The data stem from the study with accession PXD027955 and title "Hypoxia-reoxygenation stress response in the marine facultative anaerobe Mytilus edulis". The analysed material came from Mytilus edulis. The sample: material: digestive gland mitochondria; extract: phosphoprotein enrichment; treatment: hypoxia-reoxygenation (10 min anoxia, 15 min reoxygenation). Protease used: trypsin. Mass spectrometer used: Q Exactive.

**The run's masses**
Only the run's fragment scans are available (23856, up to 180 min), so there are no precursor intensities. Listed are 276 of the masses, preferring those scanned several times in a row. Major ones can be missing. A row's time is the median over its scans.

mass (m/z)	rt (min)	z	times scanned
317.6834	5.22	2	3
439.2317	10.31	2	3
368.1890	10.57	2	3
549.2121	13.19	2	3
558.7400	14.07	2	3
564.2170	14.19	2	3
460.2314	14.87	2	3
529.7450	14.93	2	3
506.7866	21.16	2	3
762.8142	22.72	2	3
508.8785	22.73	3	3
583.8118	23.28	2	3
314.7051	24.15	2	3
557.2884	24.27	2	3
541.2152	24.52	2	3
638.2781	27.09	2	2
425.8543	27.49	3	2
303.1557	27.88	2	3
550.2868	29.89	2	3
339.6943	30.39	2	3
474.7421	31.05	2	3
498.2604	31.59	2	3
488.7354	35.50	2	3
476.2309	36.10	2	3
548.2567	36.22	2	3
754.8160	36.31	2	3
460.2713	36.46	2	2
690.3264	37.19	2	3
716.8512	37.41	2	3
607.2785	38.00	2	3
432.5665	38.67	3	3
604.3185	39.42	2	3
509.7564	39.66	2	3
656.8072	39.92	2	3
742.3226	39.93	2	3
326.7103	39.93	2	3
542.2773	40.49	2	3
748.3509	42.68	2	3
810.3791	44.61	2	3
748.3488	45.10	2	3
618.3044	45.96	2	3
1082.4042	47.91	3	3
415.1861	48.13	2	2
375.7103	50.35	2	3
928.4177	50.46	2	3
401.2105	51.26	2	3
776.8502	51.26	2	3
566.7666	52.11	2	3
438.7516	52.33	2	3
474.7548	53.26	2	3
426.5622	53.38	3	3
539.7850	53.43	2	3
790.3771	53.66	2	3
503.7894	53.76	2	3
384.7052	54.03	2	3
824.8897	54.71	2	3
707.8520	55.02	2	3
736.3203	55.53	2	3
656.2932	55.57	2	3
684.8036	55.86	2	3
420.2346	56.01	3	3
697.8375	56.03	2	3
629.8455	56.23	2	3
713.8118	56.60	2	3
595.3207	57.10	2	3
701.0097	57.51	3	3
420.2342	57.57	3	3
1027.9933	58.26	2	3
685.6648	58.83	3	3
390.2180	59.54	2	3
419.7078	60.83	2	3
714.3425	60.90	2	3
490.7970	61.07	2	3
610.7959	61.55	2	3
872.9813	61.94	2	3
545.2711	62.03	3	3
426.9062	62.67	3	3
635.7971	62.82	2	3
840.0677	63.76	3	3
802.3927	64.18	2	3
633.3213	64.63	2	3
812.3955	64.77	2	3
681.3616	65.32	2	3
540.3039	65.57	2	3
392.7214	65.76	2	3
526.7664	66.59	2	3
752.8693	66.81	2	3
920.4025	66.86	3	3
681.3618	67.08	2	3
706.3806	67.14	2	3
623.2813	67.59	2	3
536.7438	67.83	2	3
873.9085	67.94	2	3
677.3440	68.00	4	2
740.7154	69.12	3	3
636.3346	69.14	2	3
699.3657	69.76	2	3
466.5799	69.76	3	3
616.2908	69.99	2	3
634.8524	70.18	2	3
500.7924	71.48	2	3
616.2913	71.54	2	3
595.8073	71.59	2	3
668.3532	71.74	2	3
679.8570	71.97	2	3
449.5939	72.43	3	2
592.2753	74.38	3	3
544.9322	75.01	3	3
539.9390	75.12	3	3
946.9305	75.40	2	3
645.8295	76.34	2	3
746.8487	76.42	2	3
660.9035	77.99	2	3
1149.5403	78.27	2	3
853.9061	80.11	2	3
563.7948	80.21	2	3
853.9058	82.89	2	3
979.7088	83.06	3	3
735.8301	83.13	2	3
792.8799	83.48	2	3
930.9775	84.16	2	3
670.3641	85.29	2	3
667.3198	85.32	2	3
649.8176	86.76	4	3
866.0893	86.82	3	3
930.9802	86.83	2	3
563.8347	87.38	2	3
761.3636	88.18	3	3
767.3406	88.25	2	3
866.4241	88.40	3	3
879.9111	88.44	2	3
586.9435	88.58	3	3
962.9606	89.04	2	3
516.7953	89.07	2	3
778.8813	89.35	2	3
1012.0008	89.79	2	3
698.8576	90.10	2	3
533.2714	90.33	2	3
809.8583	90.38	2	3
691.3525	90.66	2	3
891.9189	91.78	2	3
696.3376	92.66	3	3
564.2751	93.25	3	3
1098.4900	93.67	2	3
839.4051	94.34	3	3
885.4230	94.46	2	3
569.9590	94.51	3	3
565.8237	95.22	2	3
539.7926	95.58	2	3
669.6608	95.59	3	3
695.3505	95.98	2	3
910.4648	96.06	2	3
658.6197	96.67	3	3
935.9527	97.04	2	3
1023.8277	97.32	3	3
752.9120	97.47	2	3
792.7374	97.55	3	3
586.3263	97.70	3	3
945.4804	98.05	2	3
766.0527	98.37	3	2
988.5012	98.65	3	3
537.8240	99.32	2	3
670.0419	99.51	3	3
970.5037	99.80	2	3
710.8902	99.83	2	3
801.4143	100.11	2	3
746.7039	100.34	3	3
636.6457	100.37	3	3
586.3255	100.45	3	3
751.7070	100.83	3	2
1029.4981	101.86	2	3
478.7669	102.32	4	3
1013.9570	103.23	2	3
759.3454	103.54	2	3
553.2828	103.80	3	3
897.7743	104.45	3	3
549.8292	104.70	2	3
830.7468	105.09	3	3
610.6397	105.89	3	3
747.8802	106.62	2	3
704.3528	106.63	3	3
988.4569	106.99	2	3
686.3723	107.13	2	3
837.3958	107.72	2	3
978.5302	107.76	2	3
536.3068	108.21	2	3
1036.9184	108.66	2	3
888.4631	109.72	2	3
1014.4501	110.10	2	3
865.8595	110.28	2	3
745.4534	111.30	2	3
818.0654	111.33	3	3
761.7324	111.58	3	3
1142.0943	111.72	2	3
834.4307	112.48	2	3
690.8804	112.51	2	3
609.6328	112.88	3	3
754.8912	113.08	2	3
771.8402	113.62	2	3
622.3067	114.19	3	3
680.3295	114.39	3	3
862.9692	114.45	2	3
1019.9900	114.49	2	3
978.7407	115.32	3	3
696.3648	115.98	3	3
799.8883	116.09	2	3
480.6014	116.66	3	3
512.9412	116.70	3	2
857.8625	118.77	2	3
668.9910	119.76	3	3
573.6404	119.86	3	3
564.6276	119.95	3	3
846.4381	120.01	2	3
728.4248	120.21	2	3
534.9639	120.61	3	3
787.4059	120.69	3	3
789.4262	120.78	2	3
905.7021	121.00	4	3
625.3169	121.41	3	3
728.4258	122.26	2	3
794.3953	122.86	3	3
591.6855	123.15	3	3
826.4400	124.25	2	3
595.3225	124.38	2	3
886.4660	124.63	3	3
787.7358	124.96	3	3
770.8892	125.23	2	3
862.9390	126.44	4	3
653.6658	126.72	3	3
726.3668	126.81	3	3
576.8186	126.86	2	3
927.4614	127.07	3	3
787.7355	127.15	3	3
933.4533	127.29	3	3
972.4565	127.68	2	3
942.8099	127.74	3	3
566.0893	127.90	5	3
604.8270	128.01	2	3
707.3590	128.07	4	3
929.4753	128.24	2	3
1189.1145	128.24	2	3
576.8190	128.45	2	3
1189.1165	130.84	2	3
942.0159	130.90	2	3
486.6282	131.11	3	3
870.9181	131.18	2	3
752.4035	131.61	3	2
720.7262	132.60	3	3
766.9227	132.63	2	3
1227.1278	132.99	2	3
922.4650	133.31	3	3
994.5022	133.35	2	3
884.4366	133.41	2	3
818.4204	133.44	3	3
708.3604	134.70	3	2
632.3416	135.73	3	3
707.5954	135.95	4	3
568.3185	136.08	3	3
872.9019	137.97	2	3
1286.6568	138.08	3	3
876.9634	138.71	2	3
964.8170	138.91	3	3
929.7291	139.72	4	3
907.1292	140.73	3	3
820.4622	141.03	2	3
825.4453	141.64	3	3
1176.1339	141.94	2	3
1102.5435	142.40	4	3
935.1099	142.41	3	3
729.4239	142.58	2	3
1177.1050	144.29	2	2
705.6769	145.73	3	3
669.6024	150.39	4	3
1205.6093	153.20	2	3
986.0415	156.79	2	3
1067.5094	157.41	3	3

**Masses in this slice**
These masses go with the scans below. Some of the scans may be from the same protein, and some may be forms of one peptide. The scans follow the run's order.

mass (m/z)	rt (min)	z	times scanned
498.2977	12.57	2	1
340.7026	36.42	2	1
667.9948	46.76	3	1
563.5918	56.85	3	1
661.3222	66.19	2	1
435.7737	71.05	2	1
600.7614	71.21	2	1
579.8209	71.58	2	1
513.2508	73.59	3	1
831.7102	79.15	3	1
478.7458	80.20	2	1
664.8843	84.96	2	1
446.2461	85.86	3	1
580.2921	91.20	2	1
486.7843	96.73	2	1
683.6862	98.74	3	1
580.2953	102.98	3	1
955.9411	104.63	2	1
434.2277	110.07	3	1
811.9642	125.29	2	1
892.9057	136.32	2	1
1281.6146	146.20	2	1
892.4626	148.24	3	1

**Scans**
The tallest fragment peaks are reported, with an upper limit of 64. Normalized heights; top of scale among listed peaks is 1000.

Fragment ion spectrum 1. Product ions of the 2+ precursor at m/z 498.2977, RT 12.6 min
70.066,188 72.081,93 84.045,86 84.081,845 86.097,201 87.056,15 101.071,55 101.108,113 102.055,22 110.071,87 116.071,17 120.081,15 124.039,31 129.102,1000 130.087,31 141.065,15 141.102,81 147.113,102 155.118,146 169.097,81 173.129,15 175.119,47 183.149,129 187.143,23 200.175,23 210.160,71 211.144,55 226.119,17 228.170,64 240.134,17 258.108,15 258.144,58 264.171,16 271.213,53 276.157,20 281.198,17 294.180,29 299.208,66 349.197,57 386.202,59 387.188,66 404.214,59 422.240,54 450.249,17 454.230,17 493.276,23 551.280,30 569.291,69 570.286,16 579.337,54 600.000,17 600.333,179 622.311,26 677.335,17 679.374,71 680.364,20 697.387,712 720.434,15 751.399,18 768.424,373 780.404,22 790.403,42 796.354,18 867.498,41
Fragment ions: y1-H2O at 129.102; immonium K-NH3 at 84.081; y6 at 697.387; y7 at 768.424; immonium P at 70.066; y5 at 600.333; a1 at 101.108; y1 at 147.113; immonium V at 72.081; immonium E-H2O at 84.045; internal-AP-CO at 141.102; internal-AP at 169.097; y6-H2O at 679.374; b2-H2O at 210.160; y3-NH3 at 387.188; b3 at 299.208; b2 at 228.170; y3 at 404.214; y3-H2O at 386.202; y2-H2O at 258.144; y6(2+) at 349.197; immonium Q at 101.071; b2-NH3 at 211.144; internal-PPVQ at 422.240; a3 at 271.213; y8 at 867.498; y1-NH3 at 130.087; internal-PPVQE at 551.280; internal-PPV at 294.180; a2 at 200.175; immonium E at 102.055; y6-NH3 at 680.364; y2 at 276.157; y7-NH3 at 751.399; internal-PVQE at 454.230; b3-H2O at 281.198; b7 at 720.434; internal-QE at 258.108
Sequence: KVAPPVQEK
Confidence: near certain, 99%
Protein: CAP1_2 (MEDL_35363, A0A8S3SJS5)

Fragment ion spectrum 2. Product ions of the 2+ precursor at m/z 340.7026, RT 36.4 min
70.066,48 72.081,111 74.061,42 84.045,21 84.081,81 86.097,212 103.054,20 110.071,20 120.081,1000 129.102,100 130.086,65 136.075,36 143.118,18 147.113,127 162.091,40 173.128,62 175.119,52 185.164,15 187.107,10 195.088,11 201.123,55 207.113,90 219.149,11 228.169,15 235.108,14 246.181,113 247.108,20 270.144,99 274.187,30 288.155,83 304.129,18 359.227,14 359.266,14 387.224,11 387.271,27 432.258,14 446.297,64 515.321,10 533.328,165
Fragment ions: no assignments
Sequence: no confident match

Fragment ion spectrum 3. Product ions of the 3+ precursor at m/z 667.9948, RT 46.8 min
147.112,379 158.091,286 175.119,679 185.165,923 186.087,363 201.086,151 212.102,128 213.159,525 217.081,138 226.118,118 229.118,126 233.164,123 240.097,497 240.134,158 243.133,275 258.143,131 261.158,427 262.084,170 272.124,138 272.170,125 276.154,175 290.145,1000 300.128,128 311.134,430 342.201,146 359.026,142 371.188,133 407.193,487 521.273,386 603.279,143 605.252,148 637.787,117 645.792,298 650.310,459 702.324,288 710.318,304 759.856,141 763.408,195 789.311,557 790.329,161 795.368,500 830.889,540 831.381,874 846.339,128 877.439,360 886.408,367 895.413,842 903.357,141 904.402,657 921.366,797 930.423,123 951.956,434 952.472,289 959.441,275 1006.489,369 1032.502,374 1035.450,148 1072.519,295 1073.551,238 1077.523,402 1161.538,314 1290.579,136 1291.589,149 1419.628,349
Fragment ions: y2 at 290.145; a2 at 185.165; y15(2+) at 895.413; y1 at 175.119; y7 at 904.402; y14(2+) at 830.889; b2 at 213.159; y13(2+) at 795.368; y16(2+) at 951.956; y8 at 1032.502; y7-H2O at 886.408; y11 at 1419.628; y9 at 1161.538; y11(2+) at 710.318; y10(2+) at 645.792; b9-H2O at 952.472; y1-NH3 at 158.091; internal-LE at 243.133; internal-EK-H2O at 240.134; internal-EA at 201.086; y10 13C at 1291.589; b3 at 342.201; y12(2+) at 759.856; internal-EAA at 272.124; y10 at 1290.579; internal-EAAV at 371.188; internal-EK at 258.143; internal-VE at 229.118
Sequence: VLEAAVEEEKNQEKDDR
Confidence: near certain, 99%
Protein: RUN domain-containing protein 1 (MEDL_37790, A0A8S3SYB6)

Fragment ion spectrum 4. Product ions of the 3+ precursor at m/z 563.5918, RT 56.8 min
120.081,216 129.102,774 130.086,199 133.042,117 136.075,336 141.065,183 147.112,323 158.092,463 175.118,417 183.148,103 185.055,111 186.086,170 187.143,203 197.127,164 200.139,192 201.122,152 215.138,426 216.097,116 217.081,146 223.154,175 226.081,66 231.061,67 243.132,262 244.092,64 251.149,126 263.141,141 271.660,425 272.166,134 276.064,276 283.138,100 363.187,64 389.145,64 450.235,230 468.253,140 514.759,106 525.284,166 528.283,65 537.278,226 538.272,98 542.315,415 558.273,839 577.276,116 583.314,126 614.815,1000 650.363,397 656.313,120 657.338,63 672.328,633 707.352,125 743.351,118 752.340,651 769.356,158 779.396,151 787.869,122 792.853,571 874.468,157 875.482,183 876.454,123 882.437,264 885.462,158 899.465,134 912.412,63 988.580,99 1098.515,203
Fragment ions: y10(2+) at 614.815; y9(2+) at 558.273; y12(2+) at 752.340; y11(2+) at 672.328; a2 at 158.092; internal-EL-CO at 215.138; y4(2+) at 271.660; y1 at 175.118; y4 at 542.315; internal-C(cam)D at 276.064; y7-NH3 at 882.437; internal-EL at 243.132; y7(2+) at 450.235; y9-NH3 at 1098.515; b2 at 186.086; y4-NH3 at 525.284; y6-NH3 at 769.356; internal-IS at 201.122; internal-SE at 217.081; y7 at 899.465; y13(2+) at 787.869; immonium C(cam) at 133.042; y8(2+) at 514.759; internal-C(cam)DI at 389.145; y5 at 657.338
Sequence: NAC(cam)DISELEDNPRR
Confidence: near certain, 99%
Protein: Gamma-soluble NSF attachment protein (MEDL_6358, A0A8S3QAW8)

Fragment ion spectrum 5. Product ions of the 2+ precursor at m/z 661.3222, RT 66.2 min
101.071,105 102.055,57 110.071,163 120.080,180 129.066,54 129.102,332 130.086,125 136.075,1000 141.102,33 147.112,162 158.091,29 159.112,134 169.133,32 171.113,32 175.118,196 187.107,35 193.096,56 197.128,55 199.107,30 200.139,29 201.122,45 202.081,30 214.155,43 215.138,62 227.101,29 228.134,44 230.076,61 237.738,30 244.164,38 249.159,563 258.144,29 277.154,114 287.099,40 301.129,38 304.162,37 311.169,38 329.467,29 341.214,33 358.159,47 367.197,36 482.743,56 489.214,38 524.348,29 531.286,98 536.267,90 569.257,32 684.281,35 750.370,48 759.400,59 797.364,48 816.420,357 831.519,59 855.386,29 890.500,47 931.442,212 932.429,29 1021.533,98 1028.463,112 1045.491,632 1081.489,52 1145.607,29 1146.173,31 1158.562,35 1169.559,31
Fragment ions: immonium Y at 136.075; y9 at 1045.491; a2 at 249.159; y7 at 816.420; y8 at 931.442; y1 at 175.118; b2 at 277.154; y9-NH3 at 1028.463; y4 at 531.286; internal-ND at 230.076; y6 at 759.400; immonium E at 102.055; internal-LN at 228.134; internal-NDG at 287.099; y2 at 304.162; y10 at 1158.562; internal-ND-CO at 202.081; y1-NH3 at 158.091; internal-LN-CO at 200.139
Sequence: YLNDGVENIER
Confidence: near certain, 99%
Protein: PROM1 (MEDL_7441, A0A8S3QEW4)

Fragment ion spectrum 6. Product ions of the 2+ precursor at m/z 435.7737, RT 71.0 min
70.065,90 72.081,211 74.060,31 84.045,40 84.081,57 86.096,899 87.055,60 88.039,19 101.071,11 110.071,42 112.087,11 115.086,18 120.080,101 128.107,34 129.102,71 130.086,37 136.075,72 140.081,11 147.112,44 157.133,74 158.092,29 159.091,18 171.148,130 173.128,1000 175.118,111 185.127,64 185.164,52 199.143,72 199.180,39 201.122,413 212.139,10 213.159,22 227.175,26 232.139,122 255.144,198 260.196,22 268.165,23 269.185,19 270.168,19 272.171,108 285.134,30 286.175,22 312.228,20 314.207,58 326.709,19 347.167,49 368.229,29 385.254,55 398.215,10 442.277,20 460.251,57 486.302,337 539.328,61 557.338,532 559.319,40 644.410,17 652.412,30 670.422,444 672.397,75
Fragment ions: a2 at 173.128; immonium L/I at 86.096; y5 at 557.338; y6 at 670.422; b2 at 201.122; y2-NH3 at 255.144; y1 at 175.118; y2 at 272.171; immonium P at 70.065; internal-LA-CO at 157.133; internal-LA at 185.127; y5-H2O at 539.328; b3 at 314.207; y3 at 385.254; internal-LL-CO at 199.180; immonium T at 74.060; y6-H2O at 652.412; y3-NH3 at 368.229; y1-NH3 at 158.092; internal-LL at 227.175; internal-LAT-H2O at 268.165; internal-LAT at 286.175; y6-H2O(2+) at 326.709; y5-H2O(2+) at 270.168; immonium R-NH3 at 112.087
Sequence: SLLATLPR
Confidence: near certain, 99%
Protein: ADPGK (MEDL_43337, A0A8S3THE2)

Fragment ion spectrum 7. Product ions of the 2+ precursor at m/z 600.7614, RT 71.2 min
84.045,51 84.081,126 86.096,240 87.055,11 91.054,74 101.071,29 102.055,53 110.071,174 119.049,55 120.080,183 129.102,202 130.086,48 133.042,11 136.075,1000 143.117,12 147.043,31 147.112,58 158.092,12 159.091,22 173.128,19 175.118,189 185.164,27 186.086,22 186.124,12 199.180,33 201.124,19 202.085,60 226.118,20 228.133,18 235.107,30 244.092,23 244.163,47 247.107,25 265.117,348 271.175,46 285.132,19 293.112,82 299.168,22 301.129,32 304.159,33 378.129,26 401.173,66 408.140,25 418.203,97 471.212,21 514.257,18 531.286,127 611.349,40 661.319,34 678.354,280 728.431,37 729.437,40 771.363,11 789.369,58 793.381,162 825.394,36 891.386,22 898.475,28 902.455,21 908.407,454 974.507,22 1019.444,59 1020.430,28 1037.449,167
Fragment ions: immonium Y at 136.075; y7 at 908.407; a2 at 265.117; y5 at 678.354; immonium L/I at 86.096; y1 at 175.118; immonium F at 120.080; y8 at 1037.449; y6 at 793.381; y4 at 531.286; y3 at 418.203; b2 at 293.112; y3-NH3 at 401.173; y8-H2O at 1019.444; immonium E at 102.055; immonium E-H2O at 84.045; y2 at 304.159; y8-NH3 at 1020.430; internal-DDF at 378.129; b3 at 408.140; internal-NE at 244.092; y7-NH3 at 891.386; y4-NH3 at 514.257; internal-IN at 228.133; y1-NH3 at 158.092; immonium N at 87.055
Sequence: YEDDFINER
Confidence: near certain, 99%
Protein: Sorting nexin (MEDL_56230, A0A8S3UJS3)

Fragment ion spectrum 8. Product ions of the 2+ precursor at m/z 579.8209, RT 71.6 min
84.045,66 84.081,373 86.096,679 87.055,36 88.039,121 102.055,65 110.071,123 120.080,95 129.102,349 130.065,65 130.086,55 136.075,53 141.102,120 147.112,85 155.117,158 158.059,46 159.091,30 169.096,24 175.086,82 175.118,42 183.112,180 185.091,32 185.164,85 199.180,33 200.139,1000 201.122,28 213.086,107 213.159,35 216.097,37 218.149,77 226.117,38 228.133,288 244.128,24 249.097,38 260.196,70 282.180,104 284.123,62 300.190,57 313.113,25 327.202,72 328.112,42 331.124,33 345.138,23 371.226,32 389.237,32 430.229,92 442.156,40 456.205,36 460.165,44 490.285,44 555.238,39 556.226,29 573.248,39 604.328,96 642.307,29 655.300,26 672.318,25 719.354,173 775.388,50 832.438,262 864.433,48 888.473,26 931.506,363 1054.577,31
Fragment ions: a2 at 200.139; immonium L/I at 86.096; immonium K-NH3 at 84.081; y8 at 931.506; y1-H2O at 129.102; b2 at 228.133; y7 at 832.438; y6 at 719.354; immonium D at 88.039; y5 at 604.328; internal-IV-CO at 185.164; y1 at 147.112; b3 at 327.202; y2 at 260.196; immonium E-H2O at 84.045; immonium E at 102.055; y1-NH3 at 130.086; internal-DNTE at 460.165; y4 at 490.285; internal-NT at 216.097; a1 at 87.055; internal-IV at 213.159; internal-DNT at 331.124; y3-H2O at 371.226; y3 at 389.237; internal-DNT-H2O at 313.113; internal-NTE at 345.138
Sequence: NIVIDNTELK
Confidence: near certain, 99%
Protein: CAP1_2 (MEDL_35363, A0A8S3SJS5)

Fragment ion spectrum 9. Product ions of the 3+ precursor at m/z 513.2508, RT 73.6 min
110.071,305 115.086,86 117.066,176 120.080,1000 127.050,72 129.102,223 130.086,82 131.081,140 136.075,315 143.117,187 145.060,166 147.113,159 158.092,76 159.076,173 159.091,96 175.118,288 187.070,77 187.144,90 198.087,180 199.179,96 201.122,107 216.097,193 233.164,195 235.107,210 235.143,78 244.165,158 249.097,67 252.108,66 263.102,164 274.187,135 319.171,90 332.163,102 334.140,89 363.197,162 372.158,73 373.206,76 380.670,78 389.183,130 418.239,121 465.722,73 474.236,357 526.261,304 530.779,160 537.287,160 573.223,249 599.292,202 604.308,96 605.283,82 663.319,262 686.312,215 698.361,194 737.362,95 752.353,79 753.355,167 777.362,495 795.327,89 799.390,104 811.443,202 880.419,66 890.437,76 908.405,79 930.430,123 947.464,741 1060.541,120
Fragment ions: immonium F at 120.080; y8 at 947.464; y6 at 777.362; y8(2+) at 474.236; immonium Y at 136.075; immonium H at 110.071; y4 at 526.261; y1 at 175.118; y5 at 663.319; internal-DF-CO at 235.107; b3 at 216.097; b3-H2O at 198.087; a2 at 117.066; internal-SA at 159.076; b2 at 145.060; internal-DF at 263.102; y3 at 363.197; y9(2+) at 530.779; internal-SA-CO at 131.081; y6(2+) at 389.183; y9 at 1060.541; y5(2+) at 332.163; y10(2+) at 604.308; internal-ADF at 334.140; y6-NH3(2+) at 380.670; internal-AD at 187.070; y1-NH3 at 158.092; y7 at 890.437; y8-NH3(2+) at 465.722; b2-H2O at 127.050; internal-NH at 252.108
Sequence: GSADFIGINHYTSR
Confidence: near certain, 99%
Protein: beta-glucosidase (MEDL_24488, A0A8S3RP85)

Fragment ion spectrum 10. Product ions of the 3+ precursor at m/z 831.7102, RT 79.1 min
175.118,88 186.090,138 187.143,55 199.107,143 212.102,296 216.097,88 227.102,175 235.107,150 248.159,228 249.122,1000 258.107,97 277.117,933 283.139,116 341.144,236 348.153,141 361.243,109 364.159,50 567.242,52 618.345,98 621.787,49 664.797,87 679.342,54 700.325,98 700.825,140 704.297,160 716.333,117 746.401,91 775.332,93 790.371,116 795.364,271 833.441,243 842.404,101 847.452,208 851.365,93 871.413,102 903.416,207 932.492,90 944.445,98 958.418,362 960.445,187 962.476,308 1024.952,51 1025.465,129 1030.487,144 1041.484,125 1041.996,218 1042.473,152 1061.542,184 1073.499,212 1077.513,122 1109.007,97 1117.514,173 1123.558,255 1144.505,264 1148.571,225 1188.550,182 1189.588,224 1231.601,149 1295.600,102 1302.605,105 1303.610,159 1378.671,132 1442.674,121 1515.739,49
Fragment ions: a2 at 249.122; b2 at 277.117; y8 at 962.476; internal-NP at 212.102; internal-PEN at 341.144; y2 at 248.159; y10 at 1148.571; y18(2+) at 1073.499; y7 at 847.452; y15(2+) at 903.416; y16(2+) at 960.445; y9 at 1061.542; internal-PE at 227.102; internal-PENPEH at 704.297; internal-PE-CO at 199.107; b3 at 348.153; y12-CH4SO at 1378.671; y18-CH4SO(2+) at 1041.484; y12 at 1442.674; y13(2+) at 790.371; y3 at 361.243; y15-CH4SO(2+) at 871.413; y11 at 1295.600; y5 at 618.345; y19(2+) at 1109.007; internal-QE at 258.107; y6 at 746.401; internal-PENPE at 567.242; y17(2+) at 1024.952; internal-PEH at 364.159; y13-CH4SO at 1515.739
Sequence: FEAPENPEHFM(ox)SVDTQQELTK
Confidence: near certain, 99%
Protein: ADPGK (MEDL_43337, A0A8S3THE2)
Probable co-eluting peptide: DFPNASSTYC(cam)STLAK [z=2] - y6 at 679.342; y7 at 842.404; y9 at 1030.487; y10 at 1117.514; y11 at 1188.550

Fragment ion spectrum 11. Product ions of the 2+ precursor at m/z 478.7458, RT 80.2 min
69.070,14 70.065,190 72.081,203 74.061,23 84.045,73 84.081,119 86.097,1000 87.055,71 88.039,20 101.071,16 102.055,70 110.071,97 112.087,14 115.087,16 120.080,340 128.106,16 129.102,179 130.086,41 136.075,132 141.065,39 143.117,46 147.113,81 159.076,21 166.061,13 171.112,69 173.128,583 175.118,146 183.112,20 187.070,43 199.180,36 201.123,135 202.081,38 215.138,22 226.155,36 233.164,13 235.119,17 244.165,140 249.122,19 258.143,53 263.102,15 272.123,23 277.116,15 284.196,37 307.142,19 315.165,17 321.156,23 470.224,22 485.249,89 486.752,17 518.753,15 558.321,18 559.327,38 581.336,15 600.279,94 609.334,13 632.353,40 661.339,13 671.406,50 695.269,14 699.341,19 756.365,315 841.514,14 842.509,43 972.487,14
Fragment ions: immonium L/I at 86.097; a2 at 173.128; immonium F at 120.080; y6 at 756.365; immonium V at 72.081; y1 at 175.118; b2 at 201.123; immonium Y at 136.075; y4 at 600.279; y3 at 485.249; b3 at 258.143; y2-NH3 at 321.156; internal-GVD at 272.123; immonium D at 88.039; b2-H2O at 183.112; y5 at 699.341; internal-DF at 263.102; immonium R-NH3 at 112.087
Sequence: SLGVDFYR
Confidence: near certain, 99%
Protein: beta-glucosidase (MEDL_24488, A0A8S3RP85)
Probable co-eluting peptide: LGLLSNIPK [z=2] - y1 at 147.113; b2 at 171.112; y2 at 244.165; b3 at 284.196; y5 at 558.321; y6 at 671.406; y8 at 841.514

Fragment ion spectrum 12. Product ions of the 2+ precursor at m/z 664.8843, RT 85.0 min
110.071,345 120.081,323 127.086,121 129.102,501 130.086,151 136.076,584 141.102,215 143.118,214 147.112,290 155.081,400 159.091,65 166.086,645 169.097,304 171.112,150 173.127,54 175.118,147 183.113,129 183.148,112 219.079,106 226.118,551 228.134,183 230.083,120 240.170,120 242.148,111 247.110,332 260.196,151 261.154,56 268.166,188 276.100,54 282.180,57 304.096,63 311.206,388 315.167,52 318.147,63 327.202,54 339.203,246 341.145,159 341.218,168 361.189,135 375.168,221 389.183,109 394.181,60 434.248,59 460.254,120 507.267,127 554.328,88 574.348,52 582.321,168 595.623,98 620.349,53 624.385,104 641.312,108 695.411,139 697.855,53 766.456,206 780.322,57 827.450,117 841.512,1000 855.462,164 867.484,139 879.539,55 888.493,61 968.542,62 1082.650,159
Fragment ions: y9 at 841.512; y1-H2O at 129.102; b2 at 247.110; y1 at 147.112; internal-AGIP at 339.203; b4 at 375.168; internal-GIP at 268.166; y12 at 1082.650; y2 at 260.196; y1-NH3 at 130.086; b2-CH4SO at 183.113; internal-AGI at 242.148; internal-M(ox)AGI at 389.183; b3 at 318.147; internal-M(ox)AG at 276.100; internal-ASGV at 315.167; y6 at 574.348
Sequence: VM(ox)AGIPGIASGVIK
Confidence: near certain, 99%
Protein: SLC12A4_6 (MEDL_64406, A0A8S3VH39)

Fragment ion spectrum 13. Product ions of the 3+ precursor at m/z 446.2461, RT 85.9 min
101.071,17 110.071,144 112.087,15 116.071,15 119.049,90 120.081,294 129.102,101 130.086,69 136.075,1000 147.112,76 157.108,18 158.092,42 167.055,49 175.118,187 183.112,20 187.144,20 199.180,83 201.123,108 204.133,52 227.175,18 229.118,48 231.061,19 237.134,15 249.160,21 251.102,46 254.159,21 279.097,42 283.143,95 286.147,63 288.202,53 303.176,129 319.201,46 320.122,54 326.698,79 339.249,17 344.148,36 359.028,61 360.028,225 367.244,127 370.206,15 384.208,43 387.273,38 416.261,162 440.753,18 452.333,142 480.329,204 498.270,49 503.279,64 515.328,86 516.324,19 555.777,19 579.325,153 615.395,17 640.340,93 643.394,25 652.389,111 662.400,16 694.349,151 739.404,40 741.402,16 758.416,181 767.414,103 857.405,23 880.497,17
Fragment ions: y1 at 175.118; immonium H at 110.071; y5 at 652.389; y6 at 767.414; y4 at 515.328; a2 at 199.180; y5(2+) at 326.698; y2 at 288.202; y8(2+) at 498.270; y6(2+) at 384.208; y1-NH3 at 158.092; y3 at 387.273; y9(2+) at 555.777; b2 at 227.175; y1-H2O at 157.108; y7(2+) at 440.753; immonium Q at 101.071; y7 at 880.497; immonium R-NH3 at 112.087
Sequence: LLDDLDHQVLR
Confidence: near certain, 99%
Protein: Lipid droplet-associated hydrolase (MEDL_5097, A0A8S3Q1C5)
Probable co-eluting peptide: RPLLYDYLQR [z=3] - b2 at 254.159; y2 at 303.176; b3 at 367.244; y3 at 416.261; b4 at 480.329; y4 at 579.325; b5 at 643.394; y5 at 694.349; b6 at 758.416

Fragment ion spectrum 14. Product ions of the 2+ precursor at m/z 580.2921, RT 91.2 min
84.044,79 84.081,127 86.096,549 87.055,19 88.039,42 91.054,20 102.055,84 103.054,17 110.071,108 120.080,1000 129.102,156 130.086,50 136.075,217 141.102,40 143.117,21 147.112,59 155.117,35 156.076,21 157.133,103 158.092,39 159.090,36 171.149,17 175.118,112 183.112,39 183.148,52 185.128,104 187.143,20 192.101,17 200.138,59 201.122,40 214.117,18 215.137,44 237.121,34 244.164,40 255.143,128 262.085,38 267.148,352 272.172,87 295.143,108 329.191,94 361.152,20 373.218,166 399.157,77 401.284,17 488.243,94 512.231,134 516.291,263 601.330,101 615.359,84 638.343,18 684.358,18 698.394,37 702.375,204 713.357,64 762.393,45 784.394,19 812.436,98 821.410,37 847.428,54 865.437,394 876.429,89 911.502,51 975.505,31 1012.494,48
Fragment ions: immonium F at 120.080; immonium L/I at 86.096; y7 at 865.437; a2 at 267.148; immonium Y at 136.075; y6 at 702.375; y3 at 373.218; y2-NH3 at 255.143; y1 at 175.118; b2 at 295.143; y5 at 601.330; y4 at 488.243; y2 at 272.172; y7-H2O at 847.428; internal-TL at 215.137; immonium D at 88.039; y1-NH3 at 158.092; internal-TL-CO at 187.143; y6-H2O at 684.358
Sequence: FFYTLDTPR
Confidence: near certain, 99%
Protein: Sorting nexin (MEDL_56230, A0A8S3UJS3)

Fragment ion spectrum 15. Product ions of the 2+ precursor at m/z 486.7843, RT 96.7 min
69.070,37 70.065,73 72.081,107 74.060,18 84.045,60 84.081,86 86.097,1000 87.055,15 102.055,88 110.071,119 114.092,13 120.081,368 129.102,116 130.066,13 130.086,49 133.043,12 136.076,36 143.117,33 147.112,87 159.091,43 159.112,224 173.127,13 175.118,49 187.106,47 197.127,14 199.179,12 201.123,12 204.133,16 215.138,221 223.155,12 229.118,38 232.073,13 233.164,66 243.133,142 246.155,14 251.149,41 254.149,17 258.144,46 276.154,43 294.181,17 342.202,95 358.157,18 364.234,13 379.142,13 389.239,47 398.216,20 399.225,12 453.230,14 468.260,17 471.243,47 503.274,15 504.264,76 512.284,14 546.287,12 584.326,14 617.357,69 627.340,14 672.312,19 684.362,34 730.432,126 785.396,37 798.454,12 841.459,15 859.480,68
Fragment ions: immonium L/I at 86.097; a2 at 215.138; b2 at 243.133; y6 at 730.432; y1-H2O at 129.102; internal-LLD at 342.202; immonium E at 102.055; y1 at 147.112; immonium K-NH3 at 84.081; y4 at 504.264; y5 at 617.357; y7 at 859.480; immonium E-H2O at 84.045; y1-NH3 at 130.086; internal-ELLD at 471.243; y3 at 389.239; y2-H2O at 258.144; y2 at 276.154; internal-LD at 229.118; internal-DLE at 358.157; y7-H2O at 841.459; b5 at 584.326; internal-LD-CO at 201.123
Sequence: IELLDLEK
Confidence: near certain, 98%
Protein: Large ribosomal subunit protein uL16m (MEDL_21705, A0A8S3RL38)

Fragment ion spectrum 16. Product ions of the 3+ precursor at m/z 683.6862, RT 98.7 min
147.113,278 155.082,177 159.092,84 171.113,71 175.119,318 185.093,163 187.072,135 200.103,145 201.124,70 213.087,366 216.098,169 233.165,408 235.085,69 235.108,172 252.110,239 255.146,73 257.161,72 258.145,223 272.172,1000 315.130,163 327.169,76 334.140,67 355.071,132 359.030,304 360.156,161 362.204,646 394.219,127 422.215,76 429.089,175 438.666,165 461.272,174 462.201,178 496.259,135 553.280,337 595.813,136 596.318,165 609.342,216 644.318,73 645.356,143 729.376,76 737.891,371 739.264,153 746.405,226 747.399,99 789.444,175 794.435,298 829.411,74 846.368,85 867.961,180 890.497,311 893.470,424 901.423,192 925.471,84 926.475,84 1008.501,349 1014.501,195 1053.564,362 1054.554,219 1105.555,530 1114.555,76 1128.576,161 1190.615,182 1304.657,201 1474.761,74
Fragment ions: y3 at 362.204; y13(2+) at 737.891; y9 at 1053.564; y8 at 890.497; y14(2+) at 794.435; y1 at 147.113; y2-NH3 at 258.145; y11 at 1304.657; y10 at 1190.615; y15(2+) at 867.961; b5 at 462.201; y7 at 789.444; y4 at 461.272; y10(2+) 13C at 596.318; b4 at 315.130; b3 at 200.103; y10(2+) at 595.813; y16(2+) at 925.471; y13-NH3(2+) at 729.376; internal-GINH at 422.215; y13 at 1474.761; y11-NH3(2+) at 644.318; y2-H2O at 257.161; internal-ADF at 334.140
Sequence: GAADFIGINHYTTNLVSQK
Confidence: near certain, 99%
Protein: beta-glucosidase (MEDL_24488, A0A8S3RP85)

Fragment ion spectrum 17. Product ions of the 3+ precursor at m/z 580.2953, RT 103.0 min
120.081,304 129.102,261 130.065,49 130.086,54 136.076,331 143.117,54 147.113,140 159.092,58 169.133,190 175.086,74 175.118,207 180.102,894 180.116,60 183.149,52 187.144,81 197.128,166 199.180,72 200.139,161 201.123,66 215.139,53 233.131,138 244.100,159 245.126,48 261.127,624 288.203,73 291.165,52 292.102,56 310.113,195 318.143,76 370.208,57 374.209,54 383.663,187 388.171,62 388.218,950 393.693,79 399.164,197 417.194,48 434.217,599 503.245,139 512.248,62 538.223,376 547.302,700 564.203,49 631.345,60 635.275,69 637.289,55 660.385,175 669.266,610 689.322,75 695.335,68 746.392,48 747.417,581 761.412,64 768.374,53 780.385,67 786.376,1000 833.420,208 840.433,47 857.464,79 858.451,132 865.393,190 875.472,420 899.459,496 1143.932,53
Fragment ions: no assignments
Sequence: unidentified

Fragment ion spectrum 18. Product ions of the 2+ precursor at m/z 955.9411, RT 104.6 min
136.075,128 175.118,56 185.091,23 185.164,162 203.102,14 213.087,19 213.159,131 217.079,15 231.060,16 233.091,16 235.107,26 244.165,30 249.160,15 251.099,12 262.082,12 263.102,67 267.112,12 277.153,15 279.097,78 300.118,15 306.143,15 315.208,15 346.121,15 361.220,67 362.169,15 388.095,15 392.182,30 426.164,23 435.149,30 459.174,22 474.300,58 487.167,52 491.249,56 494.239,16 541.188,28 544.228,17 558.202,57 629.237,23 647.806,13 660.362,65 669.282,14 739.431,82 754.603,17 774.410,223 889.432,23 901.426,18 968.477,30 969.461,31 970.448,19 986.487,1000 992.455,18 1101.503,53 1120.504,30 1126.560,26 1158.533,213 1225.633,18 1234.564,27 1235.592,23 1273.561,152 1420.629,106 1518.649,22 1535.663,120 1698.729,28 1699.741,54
Fragment ions: y9 at 986.487; y7 at 774.410; y11 at 1158.533; a2 at 185.164; y12 at 1273.561; b2 at 213.159; immonium Y at 136.075; y14 at 1535.663; y13 at 1420.629; internal-YD at 279.097; internal-DF at 263.102; y3 at 361.220; y6 at 660.362; y4 at 474.300; b4 at 491.249; y1 at 175.118; y15 13C at 1699.741; y10 at 1101.503; y9-NH3 at 969.461; internal-DFDG at 435.149; y9-H2O at 968.477; internal-LYD at 392.182; y15 at 1698.729; internal-YDFD at 541.188; internal-DF-CO at 235.107; internal-YDF at 426.164; internal-DP-CO at 185.091; y8 at 889.432; y14-NH3 at 1518.649; internal-DP at 213.087; internal-LY-CO at 249.160; internal-LY at 277.153
Sequence: VLYDFDGDPDNGELSVR
Confidence: near certain, 99%
Protein: Sorting nexin (MEDL_56230, A0A8S3UJS3)

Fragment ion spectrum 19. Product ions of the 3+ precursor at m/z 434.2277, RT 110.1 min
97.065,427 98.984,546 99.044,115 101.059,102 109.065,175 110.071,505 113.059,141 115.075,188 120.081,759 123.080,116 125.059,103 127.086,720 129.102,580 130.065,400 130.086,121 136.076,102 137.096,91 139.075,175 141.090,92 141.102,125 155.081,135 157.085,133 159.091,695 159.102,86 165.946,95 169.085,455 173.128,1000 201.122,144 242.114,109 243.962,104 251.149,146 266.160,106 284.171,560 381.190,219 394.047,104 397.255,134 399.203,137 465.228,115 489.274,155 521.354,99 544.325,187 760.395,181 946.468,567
Fragment ions: internal-SI-CO at 173.128; immonium F at 120.081; a2 at 127.086; immonium W at 159.091; y1-H2O at 129.102; y7 at 946.468; y2 at 284.171; immonium H at 110.071; y4 at 544.325; y6 at 760.395; internal-LH at 251.149; internal-SI at 201.122; b2 at 155.081; y3 at 397.255; y1-NH3 at 130.086; y7-NH3(2+) at 465.228; b3 at 242.114; y2-H2O at 266.160
Sequence: GPSIWDTFLHK
Confidence: near certain, 99%
Protein: beta-glucosidase (MEDL_24488, A0A8S3RP85)

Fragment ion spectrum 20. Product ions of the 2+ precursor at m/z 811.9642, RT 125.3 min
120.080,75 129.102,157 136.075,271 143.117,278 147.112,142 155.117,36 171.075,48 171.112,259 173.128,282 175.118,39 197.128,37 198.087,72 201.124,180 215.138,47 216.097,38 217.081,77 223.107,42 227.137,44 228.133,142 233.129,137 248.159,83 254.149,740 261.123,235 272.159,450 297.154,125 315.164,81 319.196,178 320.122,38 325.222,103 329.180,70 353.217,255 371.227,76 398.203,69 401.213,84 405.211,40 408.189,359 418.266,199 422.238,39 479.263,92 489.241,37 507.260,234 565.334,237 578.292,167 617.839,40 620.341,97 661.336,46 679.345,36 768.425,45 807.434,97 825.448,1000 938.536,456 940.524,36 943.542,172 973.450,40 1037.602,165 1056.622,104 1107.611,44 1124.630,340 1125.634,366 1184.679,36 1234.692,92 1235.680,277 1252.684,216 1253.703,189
Fragment ions: y7 at 825.448; b3-H2O at 254.149; y8 at 938.536; b3 at 272.159; y10 13C at 1125.634; internal-PYF at 408.189; y10 at 1124.630; internal-TV-CO at 173.128; a2 at 143.117; immonium Y at 136.075; b2 at 171.112; b4-H2O at 353.217; y5 at 565.334; internal-PY at 261.123; internal-PYFV at 507.260; y11 at 1252.684; y4 at 418.266; internal-TV at 201.124; y3 at 319.196; internal-PYFVA at 578.292; y9 at 1037.602; y1-H2O at 129.102; internal-VQ at 228.133; y1 at 147.112; internal-PY-CO at 233.129; internal-VQS-H2O at 297.154; y7-H2O at 807.434; y11-H2O at 1234.692; y2 at 248.159; internal-VQS at 315.164; b4 at 371.227; immonium F at 120.080; internal-QS-H2O at 198.087; internal-TVQ at 329.180; internal-IT at 215.138; y10-NH3 at 1107.611; y11-H2O(2+) at 617.839; internal-QS at 216.097; internal-IT-H2O at 197.128; internal-PYFVAT at 679.345
Sequence: GITVQSVLPYFVATK
Confidence: near certain, 99%
Protein: HSD17B12 (MEDL_24823, A0A8S3RWR4)

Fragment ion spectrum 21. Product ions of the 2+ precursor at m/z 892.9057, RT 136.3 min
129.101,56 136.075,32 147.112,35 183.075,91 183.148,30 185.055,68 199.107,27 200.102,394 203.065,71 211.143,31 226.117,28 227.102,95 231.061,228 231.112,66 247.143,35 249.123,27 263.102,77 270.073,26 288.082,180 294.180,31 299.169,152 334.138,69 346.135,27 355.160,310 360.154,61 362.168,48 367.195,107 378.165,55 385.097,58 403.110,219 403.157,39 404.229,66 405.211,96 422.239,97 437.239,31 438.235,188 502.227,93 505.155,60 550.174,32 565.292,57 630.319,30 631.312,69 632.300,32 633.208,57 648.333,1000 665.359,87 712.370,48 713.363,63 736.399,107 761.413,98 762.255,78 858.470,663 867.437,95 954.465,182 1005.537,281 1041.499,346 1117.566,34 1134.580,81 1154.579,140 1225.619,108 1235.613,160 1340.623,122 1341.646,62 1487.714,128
Fragment ions: y5 at 648.333; y7 at 858.470; internal-PEQ at 355.160; y8 at 1005.537; b2 at 231.061; b4 at 403.110; b3 at 288.082; y6 at 761.413; y3 at 422.239; y3-NH3 at 405.211; internal-PE at 227.102; internal-PEQF at 502.227; y9 at 1134.580; b7-H2O at 762.255; internal-DF at 263.102; a2 at 203.065; y5-NH3 at 631.312; internal-FT-H2O at 231.112; y3-H2O at 404.229; internal-FTE-H2O at 360.154; b4-H2O at 385.097; internal-PLPEQ at 565.292; b6-H2O at 633.208; y1-H2O at 129.101; internal-FTE at 378.165; y1 at 147.112; b5 at 550.174; internal-PL at 211.143; y2 at 294.180; internal-PLPE at 437.239; internal-PL-CO at 183.148; y5-H2O at 630.319; internal-FT at 249.123; internal-PE-CO at 199.107; b3-H2O at 270.073
Sequence: DDGDFTEFPLPEQFK
Confidence: near certain, 99%
Protein: CAP1_2 (MEDL_35363, A0A8S3SJS5)
Probable co-eluting peptide: AQVFDALSSMANIAGYK [z=2] - b2 at 200.102; b3 at 299.169; y3 at 367.195; y4 at 438.235; b6 at 632.300; y6 at 665.359; y7 at 736.399; y8 at 867.437; y9 at 954.465; y10 at 1041.499; y11 at 1154.579; y12 at 1225.619; y14 at 1487.714

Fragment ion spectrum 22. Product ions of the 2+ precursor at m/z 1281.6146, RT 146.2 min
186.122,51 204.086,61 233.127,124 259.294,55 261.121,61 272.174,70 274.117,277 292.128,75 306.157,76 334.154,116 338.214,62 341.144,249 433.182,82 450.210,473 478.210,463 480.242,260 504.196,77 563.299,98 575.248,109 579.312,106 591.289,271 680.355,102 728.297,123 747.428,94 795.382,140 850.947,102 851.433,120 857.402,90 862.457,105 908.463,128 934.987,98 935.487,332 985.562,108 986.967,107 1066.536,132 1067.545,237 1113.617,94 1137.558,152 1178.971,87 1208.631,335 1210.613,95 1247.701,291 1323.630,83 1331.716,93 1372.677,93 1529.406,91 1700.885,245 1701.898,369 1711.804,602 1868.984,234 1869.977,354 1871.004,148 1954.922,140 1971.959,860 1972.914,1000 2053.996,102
Fragment ions: y18 at 1971.959; y16 at 1711.804; a4 at 450.210; b4 at 478.210; y12 at 1208.631; b3-H2O at 274.117; b5 at 591.289; y4 at 480.242; internal-PDQ at 341.144; y11 at 1137.558; y7 at 795.382; y18-NH3 at 1954.922; y10 at 1066.536; y8 at 908.463; y5 at 579.312; y6 at 680.355; b3 at 292.128
Sequence: GSFWIPYPDQYAASALDTVGFEK
Confidence: near certain, 99%
Protein: HSD17B12 (MEDL_24823, A0A8S3RWR4)

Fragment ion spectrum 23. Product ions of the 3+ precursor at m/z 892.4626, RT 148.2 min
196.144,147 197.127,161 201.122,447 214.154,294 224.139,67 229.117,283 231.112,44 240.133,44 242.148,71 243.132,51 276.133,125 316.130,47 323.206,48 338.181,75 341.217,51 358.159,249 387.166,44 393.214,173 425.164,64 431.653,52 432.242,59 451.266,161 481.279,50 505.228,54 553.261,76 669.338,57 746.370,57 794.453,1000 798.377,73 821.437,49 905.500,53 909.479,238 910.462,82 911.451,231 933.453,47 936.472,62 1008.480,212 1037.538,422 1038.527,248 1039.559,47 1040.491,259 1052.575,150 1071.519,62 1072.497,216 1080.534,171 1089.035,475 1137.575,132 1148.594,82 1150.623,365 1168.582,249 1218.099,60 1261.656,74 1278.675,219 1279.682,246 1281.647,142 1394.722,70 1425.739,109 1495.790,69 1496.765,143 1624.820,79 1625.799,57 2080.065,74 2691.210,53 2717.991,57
Fragment ions: y18(2+) at 1089.035; a2 at 214.154; y8 at 1040.491; y9 at 1168.582; y7 at 911.451; y18-NH3(2+) at 1080.534; b12 at 1281.647; y13 at 1624.820; internal-PPDDK at 553.261; y6 at 798.377; b2 at 242.148; b13 at 1394.722; y12 at 1495.790; b2-H2O at 224.139; internal-PPDD at 425.164; y5 at 669.338; b3 at 341.217; b5-H2O at 481.279; b3-H2O at 323.206
Sequence: QIVSAPPDDKETLLQELEEFAFR
Confidence: very likely, 90%
Protein: RUN domain-containing protein 1 (MEDL_37790, A0A8S3SYB6)

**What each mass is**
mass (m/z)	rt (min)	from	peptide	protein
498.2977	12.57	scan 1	KVAPPVQEK	CAP1_2 (A0A8S3SJS5)
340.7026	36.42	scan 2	not assigned	-
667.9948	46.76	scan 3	VLEAAVEEEKNQEKDDR	RUN domain-containing protein 1 (A0A8S3SYB6)
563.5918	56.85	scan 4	NAC(cam)DISELEDNPRR	Gamma-soluble NSF attachment protein (A0A8S3QAW8)
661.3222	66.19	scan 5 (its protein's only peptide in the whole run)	YLNDGVENIER	PROM1 (A0A8S3QEW4) (rests on one peptide)
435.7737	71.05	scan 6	SLLATLPR	ADPGK (A0A8S3THE2)
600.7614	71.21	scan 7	YEDDFINER	Sorting nexin (A0A8S3UJS3)
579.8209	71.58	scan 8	NIVIDNTELK	CAP1_2 (A0A8S3SJS5)
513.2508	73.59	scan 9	GSADFIGINHYTSR	beta-glucosidase (A0A8S3RP85)
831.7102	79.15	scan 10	FEAPENPEHFM(ox)SVDTQQELTK	ADPGK (A0A8S3THE2)
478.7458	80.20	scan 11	SLGVDFYR	beta-glucosidase (A0A8S3RP85)
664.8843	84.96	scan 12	VM(ox)AGIPGIASGVIK	SLC12A4_6 (A0A8S3VH39)
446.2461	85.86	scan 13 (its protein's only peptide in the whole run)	LLDDLDHQVLR	Lipid droplet-associated hydrolase (A0A8S3Q1C5) (rests on one peptide)
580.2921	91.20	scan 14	FFYTLDTPR	Sorting nexin (A0A8S3UJS3)
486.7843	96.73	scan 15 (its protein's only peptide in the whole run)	IELLDLEK	Large ribosomal subunit protein uL16m (A0A8S3RL38) (rests on one peptide)
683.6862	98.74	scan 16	GAADFIGINHYTTNLVSQK	beta-glucosidase (A0A8S3RP85)
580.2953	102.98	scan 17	not assigned	-
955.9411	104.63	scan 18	VLYDFDGDPDNGELSVR	Sorting nexin (A0A8S3UJS3)
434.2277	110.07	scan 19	GPSIWDTFLHK	beta-glucosidase (A0A8S3RP85)
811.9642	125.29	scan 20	GITVQSVLPYFVATK	HSD17B12 (A0A8S3RWR4)
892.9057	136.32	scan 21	DDGDFTEFPLPEQFK	CAP1_2 (A0A8S3SJS5)
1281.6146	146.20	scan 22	GSFWIPYPDQYAASALDTVGFEK	HSD17B12 (A0A8S3RWR4)
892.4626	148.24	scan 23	QIVSAPPDDKETLLQELEEFAFR	RUN domain-containing protein 1 (A0A8S3SYB6)

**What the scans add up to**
- Scans 1, 8 and 21: 3 peptides of CAP1_2 (MEDL_35363, A0A8S3SJS5). These scans cover residues 629-637, 1032-1041 and 1137-1151 of its 1167 residues.
- Scans 3 and 23: 2 peptides of RUN domain-containing protein 1 (MEDL_37790, A0A8S3SYB6). These scans cover residues 97-119 and 362-378 of its 584 residues.
- Scans 6 and 10: 2 peptides of ADPGK (MEDL_43337, A0A8S3THE2). These scans cover residues 79-99 and 265-272 of its 476 residues.
- Scans 7, 14 and 18: 3 peptides of Sorting nexin (MEDL_56230, A0A8S3UJS3). These scans cover residues 10-26, 303-311 and 363-371 of its 579 residues.
- Scans 9, 11, 16 and 19: 4 peptides of beta-glucosidase (MEDL_24488, A0A8S3RP85). These scans cover residues 56-66, 94-101, 324-337 and 722-740 of its 892 residues.
- Scans 20 and 22: 2 peptides of HSD17B12 (MEDL_24823, A0A8S3RWR4). These scans cover residues 202-216 and 223-245 of its 293 residues.